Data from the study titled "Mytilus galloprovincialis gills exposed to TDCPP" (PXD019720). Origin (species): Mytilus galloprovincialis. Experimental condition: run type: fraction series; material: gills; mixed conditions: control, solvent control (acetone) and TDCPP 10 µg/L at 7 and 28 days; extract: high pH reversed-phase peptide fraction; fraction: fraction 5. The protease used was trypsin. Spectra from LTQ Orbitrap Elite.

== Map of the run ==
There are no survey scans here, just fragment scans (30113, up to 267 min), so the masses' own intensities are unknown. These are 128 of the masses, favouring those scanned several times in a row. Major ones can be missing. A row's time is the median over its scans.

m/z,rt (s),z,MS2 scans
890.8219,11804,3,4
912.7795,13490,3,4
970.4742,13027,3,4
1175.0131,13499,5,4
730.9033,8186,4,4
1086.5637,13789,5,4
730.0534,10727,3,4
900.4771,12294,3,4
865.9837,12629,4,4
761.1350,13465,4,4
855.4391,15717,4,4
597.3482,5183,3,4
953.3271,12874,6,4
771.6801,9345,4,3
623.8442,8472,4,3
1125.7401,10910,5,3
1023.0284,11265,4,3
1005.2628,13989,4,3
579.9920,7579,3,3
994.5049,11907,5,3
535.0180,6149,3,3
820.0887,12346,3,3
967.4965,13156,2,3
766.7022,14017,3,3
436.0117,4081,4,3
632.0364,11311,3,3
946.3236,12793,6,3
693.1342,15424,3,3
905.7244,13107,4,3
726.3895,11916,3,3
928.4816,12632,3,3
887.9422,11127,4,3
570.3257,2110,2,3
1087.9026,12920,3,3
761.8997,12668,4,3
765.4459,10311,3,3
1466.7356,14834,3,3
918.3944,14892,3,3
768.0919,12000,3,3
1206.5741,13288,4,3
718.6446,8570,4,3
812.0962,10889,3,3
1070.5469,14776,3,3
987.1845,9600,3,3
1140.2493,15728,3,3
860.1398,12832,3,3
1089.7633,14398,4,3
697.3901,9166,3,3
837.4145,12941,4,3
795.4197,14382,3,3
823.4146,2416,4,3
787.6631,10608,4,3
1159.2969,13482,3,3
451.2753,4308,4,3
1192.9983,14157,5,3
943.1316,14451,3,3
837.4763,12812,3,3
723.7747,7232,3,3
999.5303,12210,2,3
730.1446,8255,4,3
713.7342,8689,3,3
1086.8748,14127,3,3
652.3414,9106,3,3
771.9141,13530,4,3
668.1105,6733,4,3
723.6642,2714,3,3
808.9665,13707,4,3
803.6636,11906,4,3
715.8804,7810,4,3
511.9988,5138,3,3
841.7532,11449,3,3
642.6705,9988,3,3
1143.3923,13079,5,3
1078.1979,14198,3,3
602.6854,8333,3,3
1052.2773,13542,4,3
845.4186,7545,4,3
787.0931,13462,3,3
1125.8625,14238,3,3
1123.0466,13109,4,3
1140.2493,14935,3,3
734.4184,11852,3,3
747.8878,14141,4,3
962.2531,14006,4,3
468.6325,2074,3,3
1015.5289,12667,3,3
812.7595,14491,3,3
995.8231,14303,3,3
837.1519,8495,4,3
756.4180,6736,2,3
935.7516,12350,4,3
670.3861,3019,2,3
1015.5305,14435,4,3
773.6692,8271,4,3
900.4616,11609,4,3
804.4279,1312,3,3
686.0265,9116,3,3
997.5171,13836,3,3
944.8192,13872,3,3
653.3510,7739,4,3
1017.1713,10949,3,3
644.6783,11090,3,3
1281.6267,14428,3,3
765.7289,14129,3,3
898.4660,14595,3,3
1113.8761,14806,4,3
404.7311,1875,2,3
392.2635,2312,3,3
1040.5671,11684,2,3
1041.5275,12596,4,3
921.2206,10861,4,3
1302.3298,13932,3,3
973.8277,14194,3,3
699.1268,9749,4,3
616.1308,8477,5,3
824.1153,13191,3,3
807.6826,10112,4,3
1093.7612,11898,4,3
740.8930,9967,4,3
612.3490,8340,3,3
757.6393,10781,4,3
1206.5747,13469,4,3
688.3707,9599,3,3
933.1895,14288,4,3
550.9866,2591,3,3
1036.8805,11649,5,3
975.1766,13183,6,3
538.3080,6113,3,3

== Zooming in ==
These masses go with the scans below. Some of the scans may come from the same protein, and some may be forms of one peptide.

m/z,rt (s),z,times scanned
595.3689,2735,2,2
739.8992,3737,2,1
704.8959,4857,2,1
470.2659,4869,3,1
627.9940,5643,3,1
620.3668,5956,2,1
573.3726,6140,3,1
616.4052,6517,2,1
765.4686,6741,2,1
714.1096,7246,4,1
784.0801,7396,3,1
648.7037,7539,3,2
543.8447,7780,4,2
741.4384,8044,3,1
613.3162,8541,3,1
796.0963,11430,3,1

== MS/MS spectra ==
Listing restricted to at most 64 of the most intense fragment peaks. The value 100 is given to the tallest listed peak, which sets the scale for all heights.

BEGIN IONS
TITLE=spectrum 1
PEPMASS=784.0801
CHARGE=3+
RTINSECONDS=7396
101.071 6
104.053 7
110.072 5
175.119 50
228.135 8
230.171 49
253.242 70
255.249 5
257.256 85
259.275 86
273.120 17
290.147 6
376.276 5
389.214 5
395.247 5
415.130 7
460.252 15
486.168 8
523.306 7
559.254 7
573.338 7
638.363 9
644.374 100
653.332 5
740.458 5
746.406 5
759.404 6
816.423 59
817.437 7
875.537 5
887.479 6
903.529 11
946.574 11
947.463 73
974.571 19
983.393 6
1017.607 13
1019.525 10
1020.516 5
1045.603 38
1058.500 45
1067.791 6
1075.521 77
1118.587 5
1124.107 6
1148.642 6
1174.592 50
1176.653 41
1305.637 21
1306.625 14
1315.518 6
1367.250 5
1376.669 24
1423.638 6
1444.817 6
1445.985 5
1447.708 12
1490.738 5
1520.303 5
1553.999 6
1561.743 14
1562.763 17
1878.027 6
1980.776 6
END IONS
Peaks accounted for: y1 (175.12), y2 (290.15), y3 (389.21), y4 (460.25), y5 (573.34), y6 (644.37), y7 (759.40), y8 (816.42), y9 (947.46), y10 (1075.52), y11 (1174.59), y12 (1305.64), y13 (1376.67), y14 (1447.71), y15 (1561.74), b3^2+ (395.25), b4 (903.53), b5 (974.57), b6 (1045.60), b6^2+ (523.31), b7 (1176.65), b8^2+ (638.36), y2-NH3 (273.12), y10-NH3 (1058.50), a4 (875.54), a5 (946.57), a6 (1017.61), int. VQ (228.14), Imm-Q (101.07), Imm-M (104.05), whole tag (230.17)
Top hit: (+229.16)-SK(+229.16)DNAAMVQMGDALAVDR
Conf.: 99%
From: Heterogeneous nuclear ribonucleoprotein L (MGAL_10B087621, A0A8B6DVD9)

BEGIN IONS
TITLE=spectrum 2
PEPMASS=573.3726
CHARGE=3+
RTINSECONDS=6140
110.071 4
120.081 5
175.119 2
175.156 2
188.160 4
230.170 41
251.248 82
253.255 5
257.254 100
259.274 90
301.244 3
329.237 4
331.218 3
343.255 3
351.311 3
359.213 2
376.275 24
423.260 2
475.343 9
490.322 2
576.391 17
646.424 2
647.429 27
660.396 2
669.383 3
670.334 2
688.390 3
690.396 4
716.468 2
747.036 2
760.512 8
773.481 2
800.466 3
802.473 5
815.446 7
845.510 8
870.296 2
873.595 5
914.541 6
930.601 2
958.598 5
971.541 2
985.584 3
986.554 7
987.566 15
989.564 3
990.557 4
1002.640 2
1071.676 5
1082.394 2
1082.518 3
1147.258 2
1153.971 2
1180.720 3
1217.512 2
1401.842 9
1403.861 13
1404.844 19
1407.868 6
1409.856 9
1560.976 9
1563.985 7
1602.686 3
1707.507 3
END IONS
Peaks accounted for: y1 (376.28), y2 (475.34), y3 (576.39), y4 (647.43), y5 (760.51), y6 (873.60), y7 (1002.64), b1 (359.21), b2 (716.47), b3 (845.51), b3^2+ (423.26), b4 (958.60), b5 (1071.68), a1 (331.22), a4 (930.60), whole tag (230.17)
Top hit: (+229.16)-EK(+229.16)ELIATVK(+229.16)
Conf.: 99%
From: Flotillin (MGAL_10B055719, A0A8B6CV11)

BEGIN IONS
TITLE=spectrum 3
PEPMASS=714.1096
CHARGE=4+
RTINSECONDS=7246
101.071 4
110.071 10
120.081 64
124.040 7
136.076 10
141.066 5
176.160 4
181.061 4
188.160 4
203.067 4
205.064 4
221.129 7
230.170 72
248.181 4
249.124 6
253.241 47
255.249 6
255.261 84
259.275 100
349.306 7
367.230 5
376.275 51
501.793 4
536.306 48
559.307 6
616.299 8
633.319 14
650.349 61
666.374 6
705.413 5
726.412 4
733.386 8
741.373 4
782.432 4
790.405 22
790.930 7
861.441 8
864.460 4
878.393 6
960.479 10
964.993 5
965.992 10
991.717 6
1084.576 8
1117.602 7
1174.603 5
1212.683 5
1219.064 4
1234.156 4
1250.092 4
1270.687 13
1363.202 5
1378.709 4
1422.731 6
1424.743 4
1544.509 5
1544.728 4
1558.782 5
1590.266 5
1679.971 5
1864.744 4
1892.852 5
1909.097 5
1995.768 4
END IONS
Peaks accounted for: y1 (376.28), y2 (536.31), y3 (650.35), b1 (367.23), b4^2+ (501.79), b5 (1117.60), b5^2+ (559.31), b7^2+ (666.37), b12^2+ (964.99), y3-NH3 (633.32), y4-CH4SO (733.39), y5-CH4SO (790.41), y6-CH4SO (861.44), b6-H2O (1212.68), Imm-H (110.07), Imm-F (120.08), Imm-Y (136.08), whole tag (230.17)
Top hit: (+229.16)-HYK(+229.16)DDLTFTFSDAGM(+15.99)NC(+57.02)K(+229.16)
Conf.: 90%
From: Uncharacterized protein (MGAL_10B060991, A0A8B6EX90)

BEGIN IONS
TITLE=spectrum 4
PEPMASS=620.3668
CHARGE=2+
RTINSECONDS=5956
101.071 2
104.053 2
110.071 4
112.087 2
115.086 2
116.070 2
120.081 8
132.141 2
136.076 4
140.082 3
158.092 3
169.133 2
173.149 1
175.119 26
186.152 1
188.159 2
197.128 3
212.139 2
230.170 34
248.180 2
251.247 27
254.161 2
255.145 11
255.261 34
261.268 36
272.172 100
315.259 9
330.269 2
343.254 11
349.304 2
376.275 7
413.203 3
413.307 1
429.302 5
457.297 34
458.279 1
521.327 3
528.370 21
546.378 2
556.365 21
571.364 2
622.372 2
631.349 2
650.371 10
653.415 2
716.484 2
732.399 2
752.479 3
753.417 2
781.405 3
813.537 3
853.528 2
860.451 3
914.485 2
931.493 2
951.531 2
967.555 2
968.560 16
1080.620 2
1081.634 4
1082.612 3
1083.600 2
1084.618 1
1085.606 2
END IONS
Peaks accounted for: y1 (175.12), y2 (272.17), b1 (343.25), b2 (457.30), b3 (556.37), b4 (653.42), b5 (752.48), b6 (853.53), b7 (968.56), y1-NH3 (158.09), y2-H2O (254.16), y2-NH3 (255.15), b7-NH3 (951.53), a1 (315.26), a2 (429.30), a3 (528.37), int. VP-CO (169.13), int. VP (197.13), int. PVTD (413.20), Imm-R-NH3 (112.09), whole tag (230.17)
Top hit: (+229.16)-LNVPVTDPR
Conf.: 99%
From: Dynein regulatory complex subunit 2 (MGAL_10B079140, A0A8B6DBU9)

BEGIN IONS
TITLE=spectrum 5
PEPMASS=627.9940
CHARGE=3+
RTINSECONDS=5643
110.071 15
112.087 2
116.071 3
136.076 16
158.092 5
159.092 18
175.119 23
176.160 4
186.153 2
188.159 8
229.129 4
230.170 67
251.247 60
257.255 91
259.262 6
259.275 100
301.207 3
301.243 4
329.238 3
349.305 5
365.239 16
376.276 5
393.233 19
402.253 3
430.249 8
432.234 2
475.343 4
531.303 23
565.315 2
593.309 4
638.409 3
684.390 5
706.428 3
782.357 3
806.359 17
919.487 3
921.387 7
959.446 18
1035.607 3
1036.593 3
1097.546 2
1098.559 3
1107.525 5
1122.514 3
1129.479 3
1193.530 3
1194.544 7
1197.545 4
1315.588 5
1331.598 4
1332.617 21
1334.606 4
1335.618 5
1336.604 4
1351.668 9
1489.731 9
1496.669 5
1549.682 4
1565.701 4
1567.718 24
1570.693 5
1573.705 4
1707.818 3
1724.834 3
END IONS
Peaks accounted for: y1 (175.12), y3 (432.23), y4 (531.30), y6 (806.36), y7 (921.39), y10 (1489.73), b1 (393.23), b7 (1351.67), y1-NH3 (158.09), y2-NH3 (229.13), a1 (365.24), int. PNK(+229.16)D (684.39), int. PNK(+229.16)DC(+57.02)D (959.45), Imm-R-NH3 (112.09), Imm-Y (136.08), Imm-W (159.09), whole tag (230.17)
Top hit: (+229.16)-YPNK(+229.16)DC(+57.02)DVWAR
Conf.: 99%
From: Metalloendopeptidase (MGAL_10B038792, A0A8B6CNH6)

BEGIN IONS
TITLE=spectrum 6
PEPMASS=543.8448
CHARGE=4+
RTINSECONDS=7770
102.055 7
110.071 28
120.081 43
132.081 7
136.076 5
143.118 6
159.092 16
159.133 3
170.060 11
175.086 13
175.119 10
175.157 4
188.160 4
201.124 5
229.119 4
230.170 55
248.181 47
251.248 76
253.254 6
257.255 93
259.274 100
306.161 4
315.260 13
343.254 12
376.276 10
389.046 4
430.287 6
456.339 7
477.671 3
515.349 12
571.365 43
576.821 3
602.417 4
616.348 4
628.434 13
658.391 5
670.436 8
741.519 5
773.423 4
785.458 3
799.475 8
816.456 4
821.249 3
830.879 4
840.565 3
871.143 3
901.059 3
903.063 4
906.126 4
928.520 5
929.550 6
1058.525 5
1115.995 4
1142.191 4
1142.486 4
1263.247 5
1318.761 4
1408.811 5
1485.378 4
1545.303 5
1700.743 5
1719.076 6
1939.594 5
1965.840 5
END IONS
Peaks accounted for: y1 (376.28), b1 (343.25), b2 (456.34), b3 (571.37), b4 (670.44), b5 (799.48), b6 (928.52), y2-NH3 (515.35), y3-NH3 (628.43), y4-NH3 (741.52), a1 (315.26), Imm-E (102.06), whole tag (230.17)
Top hit: (+229.16)-LIDVEEK(+229.16)EILRK(+229.16)
Conf.: 99%
From: Flotillin (MGAL_10B055719, A0A8B6CV11)

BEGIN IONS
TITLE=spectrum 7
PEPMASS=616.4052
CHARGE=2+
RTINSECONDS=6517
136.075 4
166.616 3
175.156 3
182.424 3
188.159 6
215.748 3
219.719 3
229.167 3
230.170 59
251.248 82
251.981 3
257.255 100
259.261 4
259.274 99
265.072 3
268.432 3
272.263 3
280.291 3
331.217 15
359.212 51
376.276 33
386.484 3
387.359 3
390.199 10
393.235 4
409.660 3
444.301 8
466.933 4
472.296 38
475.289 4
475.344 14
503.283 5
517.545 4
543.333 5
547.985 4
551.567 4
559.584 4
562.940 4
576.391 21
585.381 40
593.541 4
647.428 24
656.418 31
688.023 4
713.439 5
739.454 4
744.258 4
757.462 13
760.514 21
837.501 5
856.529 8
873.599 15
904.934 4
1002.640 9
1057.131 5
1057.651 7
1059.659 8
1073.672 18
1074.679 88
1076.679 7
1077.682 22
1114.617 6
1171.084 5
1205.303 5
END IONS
Against scan 2, this peptide measures about 486.30 Da lighter. The peaks in common include scan 2's b1, y1, y2, y3, y4, y5 and y6. Shifted by that mass: scan 2's b4 to 472.30 (b2 here), b5 to 585.38 (b3 here).
Peaks accounted for: y1 (376.28), y2 (475.34), y3 (576.39), y4 (647.43), y5 (760.51), y6 (873.60), b1 (359.21), b2 (472.30), b3 (585.38), b4 (656.42), b5 (757.46), b6 (856.53), b5-H2O (739.45), a1 (331.22), a2 (444.30), whole tag (230.17)
Top hit: (+229.16)-ELIATVK(+229.16)
Conf.: 99%
From: Flotillin (MGAL_10B055719, A0A8B6CV11)

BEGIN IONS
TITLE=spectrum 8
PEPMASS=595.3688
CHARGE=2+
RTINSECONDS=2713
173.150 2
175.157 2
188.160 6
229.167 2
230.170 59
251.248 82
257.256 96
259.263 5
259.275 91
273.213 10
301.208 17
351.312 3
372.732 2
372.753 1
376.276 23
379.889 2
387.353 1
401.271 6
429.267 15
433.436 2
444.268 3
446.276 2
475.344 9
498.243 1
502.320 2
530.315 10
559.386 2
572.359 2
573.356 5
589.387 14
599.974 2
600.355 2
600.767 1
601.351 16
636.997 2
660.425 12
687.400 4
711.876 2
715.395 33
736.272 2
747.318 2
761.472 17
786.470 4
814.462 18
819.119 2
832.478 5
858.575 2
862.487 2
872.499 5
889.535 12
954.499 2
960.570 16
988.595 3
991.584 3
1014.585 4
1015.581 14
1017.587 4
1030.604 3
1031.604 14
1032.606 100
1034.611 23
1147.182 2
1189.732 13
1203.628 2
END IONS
Peaks accounted for: y1 (376.28), y2 (475.34), y3 (589.39), y4 (660.43), y5 (761.47), y6 (889.54), b1 (301.21), b2 (429.27), b3 (530.32), b4 (601.35), b5 (715.40), b6 (814.46), y3-NH3 (572.36), y6-NH3 (872.50), a1 (273.21), a2 (401.27), a3 (502.32), a4 (573.36), a5 (687.40), a6 (786.47), prec (1189.73), whole tag (230.17)
Top hit: (+229.16)-AQTANVK(+229.16)
Conf.: 99%
From: Flotillin (MGAL_10B055719, A0A8B6CV11)

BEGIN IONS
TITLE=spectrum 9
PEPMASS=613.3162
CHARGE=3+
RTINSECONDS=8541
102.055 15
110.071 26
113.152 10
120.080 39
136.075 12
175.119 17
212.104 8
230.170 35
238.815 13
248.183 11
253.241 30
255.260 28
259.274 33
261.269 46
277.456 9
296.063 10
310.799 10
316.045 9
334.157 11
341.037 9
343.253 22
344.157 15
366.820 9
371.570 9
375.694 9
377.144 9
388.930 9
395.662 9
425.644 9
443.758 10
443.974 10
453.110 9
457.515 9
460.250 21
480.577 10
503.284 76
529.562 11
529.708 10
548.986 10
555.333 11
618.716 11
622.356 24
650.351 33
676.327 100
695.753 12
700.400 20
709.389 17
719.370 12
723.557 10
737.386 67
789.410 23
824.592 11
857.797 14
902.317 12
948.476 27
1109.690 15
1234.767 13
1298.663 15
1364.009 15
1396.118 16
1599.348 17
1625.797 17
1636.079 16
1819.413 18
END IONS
Peaks accounted for: y1 (175.12), y4 (460.25), y6 (676.33), y7 (789.41), b1 (343.25), b2 (503.28), b3 (650.35), b4 (737.39), b6 (948.48), y3-NH3 (344.16), b4-H2O (719.37), a3 (622.36), a4 (709.39), Imm-E (102.06), Imm-F (120.08), whole tag (230.17)
Top hit: (+229.16)-LC(+57.02)FSPNTISEVGER
Conf.: 99%
From: Heterogeneous nuclear ribonucleoprotein L (MGAL_10B087621, A0A8B6DVD9)

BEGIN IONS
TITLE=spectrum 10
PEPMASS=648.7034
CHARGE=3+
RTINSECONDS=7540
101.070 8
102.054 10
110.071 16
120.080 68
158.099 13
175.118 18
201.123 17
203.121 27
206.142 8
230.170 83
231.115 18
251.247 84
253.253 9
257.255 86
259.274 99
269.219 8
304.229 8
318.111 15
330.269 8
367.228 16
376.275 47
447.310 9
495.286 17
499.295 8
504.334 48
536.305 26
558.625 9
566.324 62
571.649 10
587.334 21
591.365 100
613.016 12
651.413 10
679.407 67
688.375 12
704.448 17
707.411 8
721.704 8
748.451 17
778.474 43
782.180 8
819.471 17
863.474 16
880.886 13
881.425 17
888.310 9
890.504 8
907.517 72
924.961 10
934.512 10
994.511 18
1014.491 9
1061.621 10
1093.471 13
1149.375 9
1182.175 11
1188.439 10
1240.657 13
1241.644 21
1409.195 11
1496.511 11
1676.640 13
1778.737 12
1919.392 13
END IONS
Peaks accounted for: y1 (376.28), y2 (447.31), y3 (504.33), y4 (591.37), y5 (704.45), y6 (819.47), y7 (890.50), b1 (367.23), b2 (495.29), b3 (566.32), b4 (679.41), b5 (778.47), b6 (907.52), b9 (1240.66), a4 (651.41), int. IS (201.12), Imm-Q (101.07), Imm-E (102.05), Imm-H (110.07), Imm-F (120.08), whole tag (230.17)
Top hit: (+229.16)-HQALVEFADISGAK(+229.16)
Conf.: 99%
From: Heterogeneous nuclear ribonucleoprotein L (MGAL_10B087621, A0A8B6DVD9)

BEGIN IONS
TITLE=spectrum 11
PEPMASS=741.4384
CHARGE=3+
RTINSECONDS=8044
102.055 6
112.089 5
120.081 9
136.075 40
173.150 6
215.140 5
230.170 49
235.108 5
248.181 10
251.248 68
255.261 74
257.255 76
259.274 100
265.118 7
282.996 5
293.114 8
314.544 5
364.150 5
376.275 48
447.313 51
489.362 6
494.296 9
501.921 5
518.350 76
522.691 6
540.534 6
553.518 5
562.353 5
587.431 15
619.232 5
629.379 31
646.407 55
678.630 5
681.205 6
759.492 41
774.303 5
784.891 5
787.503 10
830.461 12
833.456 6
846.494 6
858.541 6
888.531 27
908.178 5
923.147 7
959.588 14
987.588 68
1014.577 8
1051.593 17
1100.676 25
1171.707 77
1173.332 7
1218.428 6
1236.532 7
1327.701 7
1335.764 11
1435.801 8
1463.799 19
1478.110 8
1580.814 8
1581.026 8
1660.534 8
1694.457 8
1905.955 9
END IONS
Peaks accounted for: y1 (376.28), y2 (447.31), y3 (518.35), y4 (646.41), y5 (759.49), y6 (888.53), y7 (1051.59), y11 (1435.80), b1 (587.43), b3 (787.50), b4 (858.54), b5 (987.59), b5^2+ (494.30), b6 (1100.68), b7 (1171.71), b9 (1463.80), y4-NH3 (629.38), a5 (959.59), int. AY (235.11), int. YE-CO (265.12), int. YE (293.11), int. AYE (364.15), Imm-E (102.06), Imm-Y (136.08), whole tag (230.17)
Top hit: (+229.16)-K(+229.16)AEAELAYELQAAK(+229.16)
Conf.: 99%
From: Flotillin (MGAL_10B055719, A0A8B6CV11)

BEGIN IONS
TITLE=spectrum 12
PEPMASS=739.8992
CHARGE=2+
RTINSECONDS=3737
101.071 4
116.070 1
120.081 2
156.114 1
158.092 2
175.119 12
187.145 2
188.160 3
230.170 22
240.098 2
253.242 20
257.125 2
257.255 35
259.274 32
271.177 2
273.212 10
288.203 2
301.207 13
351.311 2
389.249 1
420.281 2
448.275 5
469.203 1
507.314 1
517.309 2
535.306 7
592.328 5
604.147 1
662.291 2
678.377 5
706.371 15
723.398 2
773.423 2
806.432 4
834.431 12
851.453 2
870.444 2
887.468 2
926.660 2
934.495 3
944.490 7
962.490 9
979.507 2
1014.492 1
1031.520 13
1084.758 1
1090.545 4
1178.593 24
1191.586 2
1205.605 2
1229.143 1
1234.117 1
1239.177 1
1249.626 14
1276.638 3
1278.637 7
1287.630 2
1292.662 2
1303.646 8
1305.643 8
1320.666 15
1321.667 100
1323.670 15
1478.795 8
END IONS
Peaks accounted for: y1 (175.12), y2 (288.20), y3 (389.25), y4 (517.31), y6 (773.42), y7 (887.47), y8 (944.49), y9 (1031.52), y10 (1178.59), b1 (301.21), b2 (448.28), b3 (535.31), b4 (592.33), b5 (706.37), b6 (834.43), b7 (962.49), b8 (1090.55), b9 (1191.59), y1-NH3 (158.09), y2-NH3 (271.18), y7-NH3 (870.44), y9-NH3 (1014.49), a1 (273.21), a2 (420.28), a3 (507.31), a5 (678.38), a6 (806.43), a7 (934.50), prec (1478.80), Imm-Q (101.07), Imm-F (120.08), whole tag (230.17)
Top hit: (+229.16)-AFSGNQQQTIR
Conf.: 99%
From: Metalloendopeptidase (MGAL_10B038792, A0A8B6CNH6)

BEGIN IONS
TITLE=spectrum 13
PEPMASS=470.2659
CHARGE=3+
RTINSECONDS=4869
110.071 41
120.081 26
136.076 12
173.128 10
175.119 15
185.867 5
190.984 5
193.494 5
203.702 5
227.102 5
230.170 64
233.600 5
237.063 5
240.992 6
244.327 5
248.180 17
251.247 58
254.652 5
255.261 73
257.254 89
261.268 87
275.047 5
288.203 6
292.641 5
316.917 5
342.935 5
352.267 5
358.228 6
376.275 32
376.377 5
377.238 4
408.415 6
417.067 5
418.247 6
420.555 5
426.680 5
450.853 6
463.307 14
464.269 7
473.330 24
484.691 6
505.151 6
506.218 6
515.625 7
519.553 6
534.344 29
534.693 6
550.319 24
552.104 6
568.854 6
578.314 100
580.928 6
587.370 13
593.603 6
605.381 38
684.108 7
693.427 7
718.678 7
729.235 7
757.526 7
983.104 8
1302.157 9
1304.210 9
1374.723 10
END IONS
Peaks accounted for: y1 (376.28), y2 (463.31), y3 (534.34), y4 (605.38), b1 (377.24), b2 (464.27), b3 (578.31), y4-H2O (587.37), a3 (550.32), Imm-F (120.08), whole tag (230.17)
Top hit: (+229.16)-FSNPEAASK(+229.16)
Conf.: 99%
From: Heterogeneous nuclear ribonucleoprotein L (MGAL_10B087621, A0A8B6DVD9)

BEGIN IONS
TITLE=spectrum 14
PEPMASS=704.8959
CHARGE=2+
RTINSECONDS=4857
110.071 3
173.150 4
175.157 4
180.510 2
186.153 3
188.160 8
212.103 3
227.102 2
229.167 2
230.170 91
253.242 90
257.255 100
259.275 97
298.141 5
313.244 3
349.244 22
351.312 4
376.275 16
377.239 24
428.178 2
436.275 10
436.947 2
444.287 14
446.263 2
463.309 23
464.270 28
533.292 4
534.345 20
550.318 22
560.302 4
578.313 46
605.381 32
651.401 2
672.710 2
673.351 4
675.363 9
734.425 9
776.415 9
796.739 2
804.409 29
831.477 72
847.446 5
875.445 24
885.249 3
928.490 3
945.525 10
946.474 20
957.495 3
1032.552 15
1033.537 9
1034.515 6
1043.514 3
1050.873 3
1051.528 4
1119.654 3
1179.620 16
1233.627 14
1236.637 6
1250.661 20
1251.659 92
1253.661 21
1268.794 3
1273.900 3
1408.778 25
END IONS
The same neutral mass as scan 13, at another charge and at about the same time. Shared peaks include that scan's b1, b2, b3, y1, y2, y3 and y4.
Peaks accounted for: y1 (376.28), y2 (463.31), y3 (534.35), y4 (605.38), y5 (734.43), y6 (831.48), y7 (945.53), y8 (1032.55), b1 (377.24), b2 (464.27), b3 (578.31), b4 (675.36), b5 (804.41), b6 (875.45), b7 (946.47), b2-H2O (446.26), b3-H2O (560.30), a1 (349.24), a2 (436.28), a3 (550.32), a5 (776.42), a6 (847.45), prec (1408.78), int. PEA (298.14), int. SNPE (428.18), whole tag (230.17)
Top hit: (+229.16)-FSNPEAASK(+229.16)
Conf.: 99%
From: Heterogeneous nuclear ribonucleoprotein L (MGAL_10B087621, A0A8B6DVD9)

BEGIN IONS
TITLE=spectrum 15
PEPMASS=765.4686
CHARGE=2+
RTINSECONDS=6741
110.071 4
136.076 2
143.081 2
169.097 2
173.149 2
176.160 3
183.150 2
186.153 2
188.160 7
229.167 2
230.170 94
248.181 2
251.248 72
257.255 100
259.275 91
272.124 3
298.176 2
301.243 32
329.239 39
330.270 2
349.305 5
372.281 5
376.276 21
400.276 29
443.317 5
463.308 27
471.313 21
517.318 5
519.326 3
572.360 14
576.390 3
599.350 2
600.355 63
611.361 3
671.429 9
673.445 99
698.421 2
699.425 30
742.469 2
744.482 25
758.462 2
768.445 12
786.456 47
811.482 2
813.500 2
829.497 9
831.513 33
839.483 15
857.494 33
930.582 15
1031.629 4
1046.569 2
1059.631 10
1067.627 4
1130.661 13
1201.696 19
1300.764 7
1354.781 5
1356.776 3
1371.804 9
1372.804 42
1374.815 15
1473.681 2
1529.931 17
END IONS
Peaks accounted for: y1 (376.28), y2 (463.31), y3 (576.39), y4 (673.45), y5 (744.48), y6 (831.51), y7 (930.58), y8 (1059.63), y9 (1130.66), y10 (1201.70), b1 (329.24), b2 (400.28), b3 (471.31), b4 (600.36), b5 (699.43), b6 (786.46), b7 (857.49), b9 (1067.63), y6-H2O (813.50), b6-H2O (768.45), b7-H2O (839.48), a1 (301.24), a2 (372.28), a3 (443.32), a4 (572.36), a5 (671.43), a6 (758.46), a7 (829.50), prec (1529.93), int. AA (143.08), int. AP (169.10), int. AAE (272.12), int. PLS (298.18), whole tag (230.17)
Top hit: (+229.16)-VAAEVSAPLSK(+229.16)
Conf.: 99%
From: Flotillin (MGAL_10B055719, A0A8B6CV11)

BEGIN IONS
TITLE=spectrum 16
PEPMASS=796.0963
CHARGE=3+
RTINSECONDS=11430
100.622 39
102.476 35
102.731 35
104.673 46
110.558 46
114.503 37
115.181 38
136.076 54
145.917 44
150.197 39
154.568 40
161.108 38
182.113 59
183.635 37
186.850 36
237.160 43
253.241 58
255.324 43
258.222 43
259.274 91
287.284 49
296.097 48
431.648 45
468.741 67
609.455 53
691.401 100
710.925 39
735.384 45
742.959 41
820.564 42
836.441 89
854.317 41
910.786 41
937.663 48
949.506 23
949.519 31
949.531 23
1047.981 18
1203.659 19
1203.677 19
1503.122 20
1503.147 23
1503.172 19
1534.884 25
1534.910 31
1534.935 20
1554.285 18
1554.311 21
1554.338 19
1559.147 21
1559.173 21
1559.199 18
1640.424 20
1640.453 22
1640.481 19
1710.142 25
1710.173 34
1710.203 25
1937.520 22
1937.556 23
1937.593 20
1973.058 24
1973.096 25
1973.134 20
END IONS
Peaks accounted for: y4 (691.40), b4 (735.38), b5 (836.44), b6 (949.52), Imm-Y (136.08)
Top hit: (+229.16)-DNYITILYQNVEPSMK(+229.16)
Conf.: 90%
From: Metalloendopeptidase (MGAL_10B038792, A0A8B6CNH6)

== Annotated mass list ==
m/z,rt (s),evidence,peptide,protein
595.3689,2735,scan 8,(+229.16)-AQTANVK(+229.16),Flotillin (A0A8B6CV11)
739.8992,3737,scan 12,(+229.16)-AFSGNQQQTIR,Metalloendopeptidase (A0A8B6CNH6)
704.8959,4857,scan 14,(+229.16)-FSNPEAASK(+229.16),Heterogeneous nuclear ribonucleoprotein L (A0A8B6DVD9)
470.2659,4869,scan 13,(+229.16)-FSNPEAASK(+229.16),Heterogeneous nuclear ribonucleoprotein L (A0A8B6DVD9)
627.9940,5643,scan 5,(+229.16)-YPNK(+229.16)DC(+57.02)DVWAR,Metalloendopeptidase (A0A8B6CNH6)
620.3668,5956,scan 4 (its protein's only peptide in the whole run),(+229.16)-LNVPVTDPR,Dynein regulatory complex subunit 2 (A0A8B6DBU9) (rests on one peptide)
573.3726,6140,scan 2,(+229.16)-EK(+229.16)ELIATVK(+229.16),Flotillin (A0A8B6CV11)
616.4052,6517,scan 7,(+229.16)-ELIATVK(+229.16),Flotillin (A0A8B6CV11)
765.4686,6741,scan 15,(+229.16)-VAAEVSAPLSK(+229.16),Flotillin (A0A8B6CV11)
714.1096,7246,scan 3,(+229.16)-HYK(+229.16)DDLTFTFSDAGM(+15.99)NC(+57.02)K(+229.16),Uncharacterized protein (A0A8B6EX90)
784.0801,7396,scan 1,(+229.16)-SK(+229.16)DNAAMVQMGDALAVDR,Heterogeneous nuclear ribonucleoprotein L (A0A8B6DVD9)
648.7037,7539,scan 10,(+229.16)-HQALVEFADISGAK(+229.16),Heterogeneous nuclear ribonucleoprotein L (A0A8B6DVD9)
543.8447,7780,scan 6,(+229.16)-LIDVEEK(+229.16)EILRK(+229.16),Flotillin (A0A8B6CV11)
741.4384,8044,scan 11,(+229.16)-K(+229.16)AEAELAYELQAAK(+229.16),Flotillin (A0A8B6CV11)
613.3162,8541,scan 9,(+229.16)-LC(+57.02)FSPNTISEVGER,Heterogeneous nuclear ribonucleoprotein L (A0A8B6DVD9)
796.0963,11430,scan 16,(+229.16)-DNYITILYQNVEPSMK(+229.16),Metalloendopeptidase (A0A8B6CNH6)

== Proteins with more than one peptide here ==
- Scans 1, 9, 10, 13 and 14: 4 peptides of Heterogeneous nuclear ribonucleoprotein L (MGAL_10B087621, A0A8B6DVD9). These scans cover residues 67-80, 425-442, 494-502 and 595-608 of its 628 residues.
- Scans 2, 6, 7, 8, 11 and 15: 6 peptides of Flotillin (MGAL_10B055719, A0A8B6CV11). These scans cover residues 170-176, 234-247, 267-287 and 367-377 of its 424 residues.
- Scans 5, 12 and 16: 3 peptides of Metalloendopeptidase (MGAL_10B038792, A0A8B6CNH6). These scans cover residues 217-232, 262-272 and 537-547 of its 665 residues.